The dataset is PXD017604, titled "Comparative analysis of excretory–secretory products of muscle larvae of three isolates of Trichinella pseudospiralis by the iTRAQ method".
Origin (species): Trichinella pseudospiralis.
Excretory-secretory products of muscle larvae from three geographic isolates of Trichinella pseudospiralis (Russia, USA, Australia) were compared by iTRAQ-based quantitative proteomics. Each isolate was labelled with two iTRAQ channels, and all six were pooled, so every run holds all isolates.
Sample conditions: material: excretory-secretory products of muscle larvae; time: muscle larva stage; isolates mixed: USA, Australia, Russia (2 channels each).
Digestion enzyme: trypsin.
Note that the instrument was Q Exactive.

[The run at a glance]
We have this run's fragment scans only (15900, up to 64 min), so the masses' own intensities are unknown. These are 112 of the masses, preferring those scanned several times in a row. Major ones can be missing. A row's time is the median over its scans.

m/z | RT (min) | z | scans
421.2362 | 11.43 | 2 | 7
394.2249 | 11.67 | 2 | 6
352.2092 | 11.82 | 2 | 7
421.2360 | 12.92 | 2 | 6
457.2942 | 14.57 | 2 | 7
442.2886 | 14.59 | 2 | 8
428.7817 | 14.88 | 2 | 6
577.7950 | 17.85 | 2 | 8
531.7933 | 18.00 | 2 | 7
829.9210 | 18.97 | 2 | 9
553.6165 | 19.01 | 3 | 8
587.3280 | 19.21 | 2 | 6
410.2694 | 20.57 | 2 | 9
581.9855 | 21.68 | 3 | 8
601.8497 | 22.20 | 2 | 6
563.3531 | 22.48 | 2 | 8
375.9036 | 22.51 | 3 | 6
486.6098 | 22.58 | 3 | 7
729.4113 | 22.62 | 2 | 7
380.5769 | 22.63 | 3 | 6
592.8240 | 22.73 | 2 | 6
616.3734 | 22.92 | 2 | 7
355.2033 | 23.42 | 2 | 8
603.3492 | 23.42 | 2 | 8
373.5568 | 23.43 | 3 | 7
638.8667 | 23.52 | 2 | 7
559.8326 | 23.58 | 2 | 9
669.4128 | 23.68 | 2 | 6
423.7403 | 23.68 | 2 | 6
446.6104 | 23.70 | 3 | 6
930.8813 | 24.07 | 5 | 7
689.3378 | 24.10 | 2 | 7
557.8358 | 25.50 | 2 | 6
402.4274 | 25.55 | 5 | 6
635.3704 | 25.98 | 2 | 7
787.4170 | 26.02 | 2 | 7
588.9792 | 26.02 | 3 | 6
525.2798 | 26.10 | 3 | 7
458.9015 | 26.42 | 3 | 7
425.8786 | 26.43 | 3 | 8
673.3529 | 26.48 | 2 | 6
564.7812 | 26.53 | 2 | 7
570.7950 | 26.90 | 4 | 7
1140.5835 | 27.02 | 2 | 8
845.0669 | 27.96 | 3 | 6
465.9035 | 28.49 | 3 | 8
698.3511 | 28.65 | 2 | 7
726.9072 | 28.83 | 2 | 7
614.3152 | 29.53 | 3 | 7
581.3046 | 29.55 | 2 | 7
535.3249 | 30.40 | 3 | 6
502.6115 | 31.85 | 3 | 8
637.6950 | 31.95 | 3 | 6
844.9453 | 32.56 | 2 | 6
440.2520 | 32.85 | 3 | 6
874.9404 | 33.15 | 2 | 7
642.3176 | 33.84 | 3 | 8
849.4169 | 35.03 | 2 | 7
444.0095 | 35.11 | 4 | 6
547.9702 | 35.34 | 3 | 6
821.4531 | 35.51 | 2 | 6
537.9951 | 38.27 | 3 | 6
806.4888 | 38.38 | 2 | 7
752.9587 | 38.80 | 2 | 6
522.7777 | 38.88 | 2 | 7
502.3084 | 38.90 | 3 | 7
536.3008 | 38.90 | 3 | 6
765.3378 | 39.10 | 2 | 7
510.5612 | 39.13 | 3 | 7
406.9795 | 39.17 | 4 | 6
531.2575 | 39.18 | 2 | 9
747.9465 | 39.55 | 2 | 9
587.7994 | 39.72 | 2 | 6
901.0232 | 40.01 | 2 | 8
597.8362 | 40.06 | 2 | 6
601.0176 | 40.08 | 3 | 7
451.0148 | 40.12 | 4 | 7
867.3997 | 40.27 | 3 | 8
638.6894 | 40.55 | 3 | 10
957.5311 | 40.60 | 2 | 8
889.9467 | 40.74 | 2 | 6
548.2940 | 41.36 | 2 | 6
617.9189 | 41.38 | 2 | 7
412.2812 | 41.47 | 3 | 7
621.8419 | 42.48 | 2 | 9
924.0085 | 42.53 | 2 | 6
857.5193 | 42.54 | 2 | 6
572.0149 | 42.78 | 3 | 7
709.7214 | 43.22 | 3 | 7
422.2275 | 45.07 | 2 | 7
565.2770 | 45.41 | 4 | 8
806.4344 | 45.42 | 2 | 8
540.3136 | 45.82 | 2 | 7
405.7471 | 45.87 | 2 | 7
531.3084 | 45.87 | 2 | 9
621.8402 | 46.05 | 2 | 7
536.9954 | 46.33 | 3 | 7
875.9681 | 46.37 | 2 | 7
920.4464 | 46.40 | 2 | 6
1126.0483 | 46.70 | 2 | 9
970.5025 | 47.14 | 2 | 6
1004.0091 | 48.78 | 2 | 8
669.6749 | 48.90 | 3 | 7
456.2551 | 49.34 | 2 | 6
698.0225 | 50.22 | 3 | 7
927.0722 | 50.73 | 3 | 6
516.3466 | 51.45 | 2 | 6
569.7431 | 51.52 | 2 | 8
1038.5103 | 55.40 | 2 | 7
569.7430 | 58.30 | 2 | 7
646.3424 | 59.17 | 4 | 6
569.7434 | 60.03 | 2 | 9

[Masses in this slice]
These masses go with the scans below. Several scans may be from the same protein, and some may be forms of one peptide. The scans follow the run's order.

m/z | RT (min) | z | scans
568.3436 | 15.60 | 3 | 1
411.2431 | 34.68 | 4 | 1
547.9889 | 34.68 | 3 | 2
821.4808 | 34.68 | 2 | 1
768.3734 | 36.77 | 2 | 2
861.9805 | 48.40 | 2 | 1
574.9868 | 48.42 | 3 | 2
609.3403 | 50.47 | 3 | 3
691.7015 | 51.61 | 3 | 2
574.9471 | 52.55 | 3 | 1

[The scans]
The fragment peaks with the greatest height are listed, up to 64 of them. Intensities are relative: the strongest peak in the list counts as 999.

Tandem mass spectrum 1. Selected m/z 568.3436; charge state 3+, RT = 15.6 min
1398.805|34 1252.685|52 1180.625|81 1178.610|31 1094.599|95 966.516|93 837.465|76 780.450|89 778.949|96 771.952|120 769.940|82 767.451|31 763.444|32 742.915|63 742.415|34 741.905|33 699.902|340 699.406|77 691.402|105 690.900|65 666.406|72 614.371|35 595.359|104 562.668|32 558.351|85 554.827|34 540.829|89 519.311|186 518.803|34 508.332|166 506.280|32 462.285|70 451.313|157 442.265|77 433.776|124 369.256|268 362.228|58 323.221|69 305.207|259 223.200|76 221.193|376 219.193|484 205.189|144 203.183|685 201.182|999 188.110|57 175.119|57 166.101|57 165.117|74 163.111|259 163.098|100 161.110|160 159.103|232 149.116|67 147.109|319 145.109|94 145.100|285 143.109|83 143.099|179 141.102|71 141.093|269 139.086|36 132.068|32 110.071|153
Best candidate: (itraq8)-K(itraq8)EGNASGK(itraq8)
Match confidence: 0.99
Competing matches: none close
Protein: Elongation factor 1-alpha (T4E_1495, A0A0V0Y0V9)
Ion assignments:
* 451.313 = y1
* 508.332 = y2
* 595.359 = y3
* 666.406 = y4
* 780.450 = y5
* 837.465 = y6
* 966.516 = y7
* 369.256 = b1 2+
* 433.776 = b2 2+
* 462.285 = b3 2+
* 519.311 = b4 2+
* 554.827 = b5 2+
* 1252.685 = b7
* 562.668 = prec-NH3 3+
* 305.207 = intact tag

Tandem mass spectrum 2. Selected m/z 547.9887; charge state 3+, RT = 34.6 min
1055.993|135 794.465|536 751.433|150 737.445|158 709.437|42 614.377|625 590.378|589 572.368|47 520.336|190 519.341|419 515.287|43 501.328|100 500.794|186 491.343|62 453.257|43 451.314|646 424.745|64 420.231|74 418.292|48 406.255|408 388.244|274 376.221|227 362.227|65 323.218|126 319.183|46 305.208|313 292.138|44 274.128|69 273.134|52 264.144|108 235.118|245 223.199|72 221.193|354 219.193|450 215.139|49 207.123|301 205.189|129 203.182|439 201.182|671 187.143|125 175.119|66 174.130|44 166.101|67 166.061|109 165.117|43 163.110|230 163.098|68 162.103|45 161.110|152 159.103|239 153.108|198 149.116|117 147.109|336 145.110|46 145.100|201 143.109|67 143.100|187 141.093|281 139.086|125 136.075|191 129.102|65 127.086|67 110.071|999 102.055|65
Best candidate: (itraq8)-TIAFGPHYK(itraq8)
Match confidence: 0.99
Competing matches: none close
Protein: Papilin (mig-6, A0A0V1E6Y2)
Ion assignments:
* 451.314 = y1
* 614.377 = y2
* 751.433 = y3
* 376.221 = y3 2+
* 424.745 = y4 2+
* 453.257 = y5 2+
* 406.255 = b1
* 519.341 = b2
* 590.378 = b3
* 737.445 = b4
* 794.465 = b5
* 501.328 = b2-H2O
* 572.368 = b3-H2O
* 491.343 = a2
* 207.123 = int. PH-CO
* 235.118 = int. PH
* 292.138 = int. GPH
* 110.071 = immonium H
* 136.075 = immonium Y
* 305.208 = intact tag

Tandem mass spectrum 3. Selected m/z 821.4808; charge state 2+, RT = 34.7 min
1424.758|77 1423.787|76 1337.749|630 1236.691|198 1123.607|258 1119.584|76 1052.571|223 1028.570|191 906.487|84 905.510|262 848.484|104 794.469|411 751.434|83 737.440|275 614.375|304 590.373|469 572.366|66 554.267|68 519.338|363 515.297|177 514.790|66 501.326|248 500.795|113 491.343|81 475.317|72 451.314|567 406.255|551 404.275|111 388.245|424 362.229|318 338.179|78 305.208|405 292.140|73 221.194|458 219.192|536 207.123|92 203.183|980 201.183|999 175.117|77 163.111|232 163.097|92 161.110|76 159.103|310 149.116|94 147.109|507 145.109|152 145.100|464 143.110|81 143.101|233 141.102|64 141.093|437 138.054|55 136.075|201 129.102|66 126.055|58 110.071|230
The same neutral mass as scan 2, at another charge and at about the same time. Shared peaks include scan 2's b1, b2, b3, b4, b5, y1, y2 and y3.
Best candidate: (itraq8)-TIAFGPHYK(itraq8)
Match confidence: 0.99
Competing matches: none close
Protein: Papilin (mig-6, A0A0V1E6Y2)
Ion assignments:
* 451.314 = y1
* 614.375 = y2
* 751.434 = y3
* 848.484 = y4
* 905.510 = y5
* 1052.571 = y6
* 1123.607 = y7
* 1236.691 = y8
* 406.255 = b1
* 519.338 = b2
* 590.373 = b3
* 737.440 = b4
* 794.469 = b5
* 1028.570 = b7
* 514.790 = b7 2+
* 501.326 = b2-H2O
* 572.366 = b3-H2O
* 491.343 = a2
* 292.140 = int. GPH
* 110.071 = immonium H
* 136.075 = immonium Y
* 305.208 = intact tag

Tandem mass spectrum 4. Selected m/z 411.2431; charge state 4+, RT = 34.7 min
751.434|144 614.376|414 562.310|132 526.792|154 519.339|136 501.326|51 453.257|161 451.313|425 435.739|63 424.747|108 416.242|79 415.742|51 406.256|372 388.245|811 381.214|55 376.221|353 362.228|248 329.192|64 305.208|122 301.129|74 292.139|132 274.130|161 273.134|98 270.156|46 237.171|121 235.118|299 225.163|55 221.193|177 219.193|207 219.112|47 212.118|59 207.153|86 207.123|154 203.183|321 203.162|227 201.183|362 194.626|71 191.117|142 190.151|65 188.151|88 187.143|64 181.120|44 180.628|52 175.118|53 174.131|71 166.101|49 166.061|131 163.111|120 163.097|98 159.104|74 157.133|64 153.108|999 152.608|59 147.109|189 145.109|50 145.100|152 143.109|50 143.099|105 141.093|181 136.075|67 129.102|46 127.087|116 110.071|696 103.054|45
The same neutral mass as scan 2, in a different charge state and at about the same time. The peaks in common include scan 2's b1, b2, y1, y2, y3, y3 2+, y4 2+ and y5 2+.
Best candidate: (itraq8)-TIAFGPHYK(itraq8)
Match confidence: 0.99
Competing matches: none close
Protein: Papilin (mig-6, A0A0V1E6Y2)
Ion assignments:
* 451.313 = y1
* 614.376 = y2
* 751.434 = y3
* 376.221 = y3 2+
* 424.747 = y4 2+
* 453.257 = y5 2+
* 526.792 = y6 2+
* 562.310 = y7 2+
* 406.256 = b1
* 519.339 = b2
* 501.326 = b2-H2O
* 292.139 = int. GPH
* 110.071 = immonium H
* 136.075 = immonium Y
* 305.208 = intact tag

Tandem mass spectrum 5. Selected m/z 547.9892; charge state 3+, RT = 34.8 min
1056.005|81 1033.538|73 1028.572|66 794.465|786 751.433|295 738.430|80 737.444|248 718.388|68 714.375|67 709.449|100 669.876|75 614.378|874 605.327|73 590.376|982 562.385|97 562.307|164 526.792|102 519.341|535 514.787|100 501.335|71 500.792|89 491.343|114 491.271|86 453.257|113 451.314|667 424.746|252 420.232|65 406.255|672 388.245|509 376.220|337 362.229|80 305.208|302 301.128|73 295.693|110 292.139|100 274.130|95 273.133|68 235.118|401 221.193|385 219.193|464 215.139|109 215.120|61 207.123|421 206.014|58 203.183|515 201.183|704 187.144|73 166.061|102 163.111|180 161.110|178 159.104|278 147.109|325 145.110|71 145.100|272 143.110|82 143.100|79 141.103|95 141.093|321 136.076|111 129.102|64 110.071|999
Same neutral mass as scan 3, at another charge and at about the same time. Recurring here: scan 3's b3, b4, b5, b7, b7 2+, y1, y2 and y3.
Best candidate: (itraq8)-TIAFGPHYK(itraq8)
Match confidence: 0.99
Competing matches: none close
Protein: Papilin (mig-6, A0A0V1E6Y2)
Ion assignments:
* 451.314 = y1
* 614.378 = y2
* 751.433 = y3
* 376.220 = y3 2+
* 424.746 = y4 2+
* 453.257 = y5 2+
* 526.792 = y6 2+
* 562.307 = y7 2+
* 406.255 = b1
* 519.341 = b2
* 590.376 = b3
* 737.444 = b4
* 794.465 = b5
* 1028.572 = b7
* 514.787 = b7 2+
* 501.335 = b2-H2O
* 491.343 = a2
* 562.385 = a3
* 709.449 = a4
* 207.123 = int. PH-CO
* 235.118 = int. PH
* 273.133 = int. HY-CO
* 292.139 = int. GPH
* 301.128 = int. HY
* 110.071 = immonium H
* 136.076 = immonium Y
* 305.208 = intact tag

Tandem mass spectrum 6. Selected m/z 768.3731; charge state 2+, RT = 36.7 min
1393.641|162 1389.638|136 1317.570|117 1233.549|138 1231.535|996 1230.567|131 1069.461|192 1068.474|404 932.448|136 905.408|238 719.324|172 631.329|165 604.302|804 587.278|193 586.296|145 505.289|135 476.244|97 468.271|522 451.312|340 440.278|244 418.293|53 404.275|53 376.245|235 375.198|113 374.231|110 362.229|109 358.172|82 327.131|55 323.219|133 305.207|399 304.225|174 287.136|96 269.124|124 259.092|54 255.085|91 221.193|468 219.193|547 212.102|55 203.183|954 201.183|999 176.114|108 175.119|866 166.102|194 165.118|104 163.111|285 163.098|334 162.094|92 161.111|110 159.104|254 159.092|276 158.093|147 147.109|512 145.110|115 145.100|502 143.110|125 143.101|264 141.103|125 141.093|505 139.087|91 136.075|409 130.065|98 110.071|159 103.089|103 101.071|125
Best candidate: (itraq8)-YYWDQTAER
Match confidence: 0.99
Competing matches: none close
Protein: Papilin (mig-6, A0A0V1E6Y2)
Ion assignments:
* 175.119 = y1
* 375.198 = y3
* 476.244 = y4
* 604.302 = y5
* 719.324 = y6
* 905.408 = y7
* 1068.474 = y8
* 468.271 = b1
* 631.329 = b2
* 932.448 = b4
* 158.093 = y1-NH3
* 287.136 = y2-NH3
* 358.172 = y3-NH3
* 586.296 = y5-H2O
* 587.278 = y5-NH3
* 440.278 = a1
* 101.071 = immonium Q
* 136.075 = immonium Y
* 159.092 = immonium W

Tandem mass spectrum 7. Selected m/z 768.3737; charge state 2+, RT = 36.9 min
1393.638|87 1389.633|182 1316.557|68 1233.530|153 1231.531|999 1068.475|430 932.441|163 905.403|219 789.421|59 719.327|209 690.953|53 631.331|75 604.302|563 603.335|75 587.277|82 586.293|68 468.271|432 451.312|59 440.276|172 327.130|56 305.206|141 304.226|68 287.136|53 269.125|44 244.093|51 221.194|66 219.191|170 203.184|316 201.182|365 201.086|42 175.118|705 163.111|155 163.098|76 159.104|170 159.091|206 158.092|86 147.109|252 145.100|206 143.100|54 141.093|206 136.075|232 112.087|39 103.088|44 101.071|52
Same precursor as scan 6 and at about the same time. Recurring here: scan 6's b1, b2, b4, y1, y5, y6, y7 and y8.
Best candidate: (itraq8)-YYWDQTAER
Match confidence: 0.99
Competing matches: none close
Protein: Papilin (mig-6, A0A0V1E6Y2)
Ion assignments:
* 175.118 = y1
* 604.302 = y5
* 719.327 = y6
* 905.403 = y7
* 1068.475 = y8
* 468.271 = b1
* 631.331 = b2
* 932.441 = b4
* 158.092 = y1-NH3
* 287.136 = y2-NH3
* 586.293 = y5-H2O
* 587.277 = y5-NH3
* 440.276 = a1
* 603.335 = a2
* 789.421 = a3
* 201.086 = int. AE
* 244.093 = int. DQ
* 101.071 = immonium Q
* 112.087 = immonium R-NH3
* 136.075 = immonium Y
* 159.091 = immonium W

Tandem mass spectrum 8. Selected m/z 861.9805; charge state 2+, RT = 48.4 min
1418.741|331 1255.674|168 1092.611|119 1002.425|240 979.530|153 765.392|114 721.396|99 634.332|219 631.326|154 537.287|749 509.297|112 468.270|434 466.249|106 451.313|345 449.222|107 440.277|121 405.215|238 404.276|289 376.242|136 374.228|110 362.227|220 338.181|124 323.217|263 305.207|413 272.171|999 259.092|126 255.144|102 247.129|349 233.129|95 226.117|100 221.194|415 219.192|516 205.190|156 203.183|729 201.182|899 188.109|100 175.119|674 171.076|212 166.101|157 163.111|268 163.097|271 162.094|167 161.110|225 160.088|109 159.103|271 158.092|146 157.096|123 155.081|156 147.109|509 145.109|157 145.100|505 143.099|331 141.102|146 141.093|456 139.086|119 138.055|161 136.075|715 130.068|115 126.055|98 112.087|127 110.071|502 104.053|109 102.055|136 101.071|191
Best candidate: (itraq8)-YYITIIDAPGHR
Match confidence: 0.99
Competing matches: none close
Protein: Elongation factor 1-alpha (T4E_1495, A0A0V0Y0V9)
Ion assignments:
* 175.119 = y1
* 466.249 = y4
* 537.287 = y5
* 765.392 = y7
* 979.530 = y9
* 1092.611 = y10
* 1255.674 = y11
* 468.270 = b1
* 158.092 = y1-NH3
* 449.222 = y4-NH3
* 440.277 = a1
* 226.117 = int. APG
* 110.071 = immonium H
* 112.087 = immonium R-NH3
* 136.075 = immonium Y

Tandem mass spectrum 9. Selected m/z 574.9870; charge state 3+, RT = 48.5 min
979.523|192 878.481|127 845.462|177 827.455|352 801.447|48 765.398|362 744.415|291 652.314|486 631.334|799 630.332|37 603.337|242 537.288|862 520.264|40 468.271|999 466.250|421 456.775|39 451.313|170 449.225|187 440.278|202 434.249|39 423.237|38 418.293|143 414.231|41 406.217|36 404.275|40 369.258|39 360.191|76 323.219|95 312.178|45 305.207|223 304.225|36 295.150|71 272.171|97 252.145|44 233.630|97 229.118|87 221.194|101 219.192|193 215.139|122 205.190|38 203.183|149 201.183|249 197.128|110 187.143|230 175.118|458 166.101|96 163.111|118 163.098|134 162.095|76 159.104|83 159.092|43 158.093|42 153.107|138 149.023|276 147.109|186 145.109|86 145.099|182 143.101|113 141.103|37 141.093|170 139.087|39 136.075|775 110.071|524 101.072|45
Same neutral mass as scan 8, at another charge and at about the same time. Recurring here: scan 8's b1, y1, y4, y5, y7 and y9.
Best candidate: (itraq8)-YYITIIDAPGHR
Match confidence: 0.99
Competing matches: none close
Protein: Elongation factor 1-alpha (T4E_1495, A0A0V0Y0V9)
Ion assignments:
* 175.118 = y1
* 312.178 = y2
* 466.250 = y4
* 233.630 = y4 2+
* 537.288 = y5
* 652.314 = y6
* 765.398 = y7
* 878.481 = y8
* 979.523 = y9
* 468.271 = b1
* 631.334 = b2
* 744.415 = b3
* 845.462 = b4
* 158.093 = y1-NH3
* 295.150 = y2-NH3
* 449.225 = y4-NH3
* 520.264 = y5-NH3
* 827.455 = b4-H2O
* 440.278 = a1
* 603.337 = a2
* 187.143 = int. IT-CO
* 197.128 = int. IT-H2O
* 215.139 = int. IT
* 229.118 = int. ID
* 110.071 = immonium H
* 136.075 = immonium Y

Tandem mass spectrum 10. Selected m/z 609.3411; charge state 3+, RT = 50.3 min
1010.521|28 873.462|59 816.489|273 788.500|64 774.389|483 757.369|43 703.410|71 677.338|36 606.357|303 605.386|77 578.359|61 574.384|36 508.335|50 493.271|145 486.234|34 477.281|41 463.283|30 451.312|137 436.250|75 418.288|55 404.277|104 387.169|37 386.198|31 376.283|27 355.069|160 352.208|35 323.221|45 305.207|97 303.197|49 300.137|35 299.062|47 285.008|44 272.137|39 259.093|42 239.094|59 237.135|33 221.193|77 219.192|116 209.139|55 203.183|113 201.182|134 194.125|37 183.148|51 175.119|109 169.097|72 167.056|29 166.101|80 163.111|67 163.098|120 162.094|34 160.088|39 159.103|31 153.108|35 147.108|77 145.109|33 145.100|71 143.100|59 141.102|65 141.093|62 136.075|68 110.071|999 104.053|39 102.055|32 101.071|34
Best candidate: (itraq8)-MGLPIHVPAMSVNR
Match confidence: 0.99
Competing matches: none close
Protein: 3-ketoacyl-CoA thiolase, mitochondrial (ACAA2, A0A0V1JAF0)
Ion assignments:
* 175.119 = y1
* 677.338 = y6
* 774.389 = y7
* 873.462 = y8
* 1010.521 = y9
* 436.250 = b1
* 493.271 = b2
* 606.357 = b3
* 703.410 = b4
* 816.489 = b5
* 477.281 = b6 2+
* 272.137 = y2-NH3
* 757.369 = y7-NH3
* 578.359 = a3
* 788.500 = a5
* 141.102 = int. PA-CO
* 169.097 = int. PA
* 209.139 = int. HV-CO
* 237.135 = int. HV
* 300.137 = int. PAM
* 387.169 = int. PAMS
* 486.234 = int. PAMSV
* 104.053 = immonium M
* 110.071 = immonium H

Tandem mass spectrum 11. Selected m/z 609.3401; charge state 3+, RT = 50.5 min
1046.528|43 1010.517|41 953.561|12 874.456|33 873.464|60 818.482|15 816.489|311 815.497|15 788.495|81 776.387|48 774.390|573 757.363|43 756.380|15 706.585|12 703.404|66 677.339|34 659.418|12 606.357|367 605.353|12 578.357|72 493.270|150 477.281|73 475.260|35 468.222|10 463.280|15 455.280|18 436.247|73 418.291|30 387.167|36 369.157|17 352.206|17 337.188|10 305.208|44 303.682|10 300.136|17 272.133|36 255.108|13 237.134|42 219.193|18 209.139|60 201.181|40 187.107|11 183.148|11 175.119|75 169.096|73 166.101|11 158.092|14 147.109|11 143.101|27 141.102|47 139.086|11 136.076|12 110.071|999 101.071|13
Same precursor as scan 10 and at about the same time. Recurring here: that scan's b4, b5, b6 2+, y1, y6, y7, y8 and y9.
Best candidate: (itraq8)-MGLPIHVPAMSVNR
Match confidence: 0.99
Competing matches: none close
Protein: 3-ketoacyl-CoA thiolase, mitochondrial (ACAA2, A0A0V1JAF0)
Ion assignments:
* 175.119 = y1
* 475.260 = y4
* 677.339 = y6
* 774.390 = y7
* 873.464 = y8
* 1010.517 = y9
* 436.247 = b1
* 493.270 = b2
* 606.357 = b3
* 703.404 = b4
* 816.489 = b5
* 953.561 = b6
* 477.281 = b6 2+
* 158.092 = y1-NH3
* 272.133 = y2-NH3
* 756.380 = y7-H2O
* 757.363 = y7-NH3
* 578.357 = a3
* 788.495 = a5
* 141.102 = int. PA-CO
* 169.096 = int. PA
* 187.107 = int. SV
* 209.139 = int. HV-CO
* 237.134 = int. HV
* 300.136 = int. PAM
* 387.167 = int. PAMS
* 110.071 = immonium H

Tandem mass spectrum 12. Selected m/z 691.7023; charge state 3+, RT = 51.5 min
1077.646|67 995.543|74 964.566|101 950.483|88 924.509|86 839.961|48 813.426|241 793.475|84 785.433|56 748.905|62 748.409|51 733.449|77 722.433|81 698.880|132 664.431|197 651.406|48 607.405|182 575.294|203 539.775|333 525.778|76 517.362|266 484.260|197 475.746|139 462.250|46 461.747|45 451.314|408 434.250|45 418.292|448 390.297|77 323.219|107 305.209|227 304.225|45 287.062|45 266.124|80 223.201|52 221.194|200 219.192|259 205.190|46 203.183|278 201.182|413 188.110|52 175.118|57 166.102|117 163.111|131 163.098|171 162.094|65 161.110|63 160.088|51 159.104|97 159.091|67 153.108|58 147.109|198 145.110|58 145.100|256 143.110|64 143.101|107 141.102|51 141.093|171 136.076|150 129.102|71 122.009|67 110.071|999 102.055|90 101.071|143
Best candidate: (itraq8)-IVFC(mmts)HQAMADGVK(itraq8)
Match confidence: 0.99
Competing matches: none close
Protein: Papilin (mig-6, A0A0V1E6Y2)
Ion assignments:
* 451.314 = y1
* 607.405 = y3
* 722.433 = y4
* 793.475 = y5
* 924.509 = y6
* 995.543 = y7
* 418.292 = b1
* 517.362 = b2
* 664.431 = b3
* 813.426 = b4
* 950.483 = b5
* 475.746 = b5 2+
* 539.775 = b6 2+
* 575.294 = b7 2+
* 390.297 = a1
* 785.433 = a4
* 266.124 = int. HQ
* 287.062 = int. C(mmts)H
* 101.071 = immonium Q
* 110.071 = immonium H
* 305.209 = intact tag

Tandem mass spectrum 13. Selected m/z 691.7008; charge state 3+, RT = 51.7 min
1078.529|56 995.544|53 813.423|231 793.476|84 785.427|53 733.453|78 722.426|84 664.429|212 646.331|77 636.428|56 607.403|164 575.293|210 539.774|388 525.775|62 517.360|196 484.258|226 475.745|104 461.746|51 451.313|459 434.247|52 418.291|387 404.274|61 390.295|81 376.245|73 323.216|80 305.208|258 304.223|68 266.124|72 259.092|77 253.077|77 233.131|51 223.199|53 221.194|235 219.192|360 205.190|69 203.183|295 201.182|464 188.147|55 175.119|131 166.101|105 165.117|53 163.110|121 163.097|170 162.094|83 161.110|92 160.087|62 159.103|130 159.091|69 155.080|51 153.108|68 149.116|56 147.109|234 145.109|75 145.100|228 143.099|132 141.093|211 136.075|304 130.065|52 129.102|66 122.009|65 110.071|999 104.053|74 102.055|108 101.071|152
The same precursor as scan 12 and at about the same time. Shared peaks include scan 12's b5 2+, b6 2+, b7 2+, y1, y3, y4, y5 and y7.
Best candidate: (itraq8)-IVFC(mmts)HQAMADGVK(itraq8)
Match confidence: 0.99
Competing matches: none close
Protein: Papilin (mig-6, A0A0V1E6Y2)
Ion assignments:
* 451.313 = y1
* 607.403 = y3
* 722.426 = y4
* 793.476 = y5
* 995.544 = y7
* 418.291 = b1
* 517.360 = b2
* 664.429 = b3
* 813.423 = b4
* 475.745 = b5 2+
* 1078.529 = b6
* 539.774 = b6 2+
* 575.293 = b7 2+
* 390.295 = a1
* 636.428 = a3
* 785.427 = a4
* 101.071 = immonium Q
* 104.053 = immonium M
* 110.071 = immonium H
* 305.208 = intact tag

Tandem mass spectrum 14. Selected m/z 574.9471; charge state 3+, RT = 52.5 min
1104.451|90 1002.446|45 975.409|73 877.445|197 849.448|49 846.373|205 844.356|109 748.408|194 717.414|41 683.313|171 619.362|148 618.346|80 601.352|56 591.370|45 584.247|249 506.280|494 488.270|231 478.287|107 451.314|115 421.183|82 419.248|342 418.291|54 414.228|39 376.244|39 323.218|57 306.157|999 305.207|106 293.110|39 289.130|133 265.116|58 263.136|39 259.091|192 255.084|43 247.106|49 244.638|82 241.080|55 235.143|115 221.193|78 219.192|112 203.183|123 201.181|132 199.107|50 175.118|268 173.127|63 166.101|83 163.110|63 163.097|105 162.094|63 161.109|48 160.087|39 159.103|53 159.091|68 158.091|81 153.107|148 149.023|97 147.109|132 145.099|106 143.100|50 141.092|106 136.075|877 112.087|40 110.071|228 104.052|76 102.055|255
Best candidate: (itraq8)-NSLEEYVYDMR
Match confidence: 0.99
Competing matches: none close
Protein: Heat shock 70 kDa protein 4L (HSPA4L, A0A0V1JDJ2)
Ion assignments:
* 175.118 = y1
* 306.157 = y2
* 421.183 = y3
* 584.247 = y4
* 683.313 = y5
* 846.373 = y6
* 975.409 = y7
* 1104.451 = y8
* 419.248 = b1
* 506.280 = b2
* 619.362 = b3
* 748.408 = b4
* 877.445 = b5
* 158.091 = y1-NH3
* 289.130 = y2-NH3
* 488.270 = b2-H2O
* 601.352 = b3-H2O
* 478.287 = a2
* 591.370 = a3
* 849.448 = a5
* 235.143 = int. YV-CO
* 241.080 = int. EE-H2O
* 259.091 = int. EE
* 263.136 = int. YV
* 265.116 = int. EY-CO
* 293.110 = int. EY
* 102.055 = immonium E
* 104.052 = immonium M
* 112.087 = immonium R-NH3
* 136.075 = immonium Y

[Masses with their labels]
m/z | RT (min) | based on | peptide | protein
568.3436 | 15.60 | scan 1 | (itraq8)-K(itraq8)EGNASGK(itraq8) | Elongation factor 1-alpha (A0A0V0Y0V9)
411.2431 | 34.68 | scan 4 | (itraq8)-TIAFGPHYK(itraq8) | mig-6
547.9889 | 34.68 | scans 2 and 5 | (itraq8)-TIAFGPHYK(itraq8) | mig-6
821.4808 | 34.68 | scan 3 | (itraq8)-TIAFGPHYK(itraq8) | mig-6
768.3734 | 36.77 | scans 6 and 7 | (itraq8)-YYWDQTAER | mig-6
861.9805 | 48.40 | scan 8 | (itraq8)-YYITIIDAPGHR | Elongation factor 1-alpha (A0A0V0Y0V9)
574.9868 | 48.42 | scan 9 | (itraq8)-YYITIIDAPGHR | Elongation factor 1-alpha (A0A0V0Y0V9)
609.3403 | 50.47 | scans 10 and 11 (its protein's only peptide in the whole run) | (itraq8)-MGLPIHVPAMSVNR | ACAA2 (rests on one peptide)
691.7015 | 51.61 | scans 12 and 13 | (itraq8)-IVFC(mmts)HQAMADGVK(itraq8) | mig-6
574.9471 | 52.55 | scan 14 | (itraq8)-NSLEEYVYDMR | HSPA4L

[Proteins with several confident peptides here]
- Scans 1, 8 and 9: 2 peptides of Elongation factor 1-alpha (T4E_1495, A0A0V0Y0V9). These scans cover residues 114-125 and 248-255 of its 493 residues.
- Scans 2, 3, 4, 5, 6, 7, 12 and 13: 3 peptides of Papilin (mig-6, A0A0V1E6Y2). These scans cover residues 466-478, 976-984 and 1454-1462 of its 2150 residues.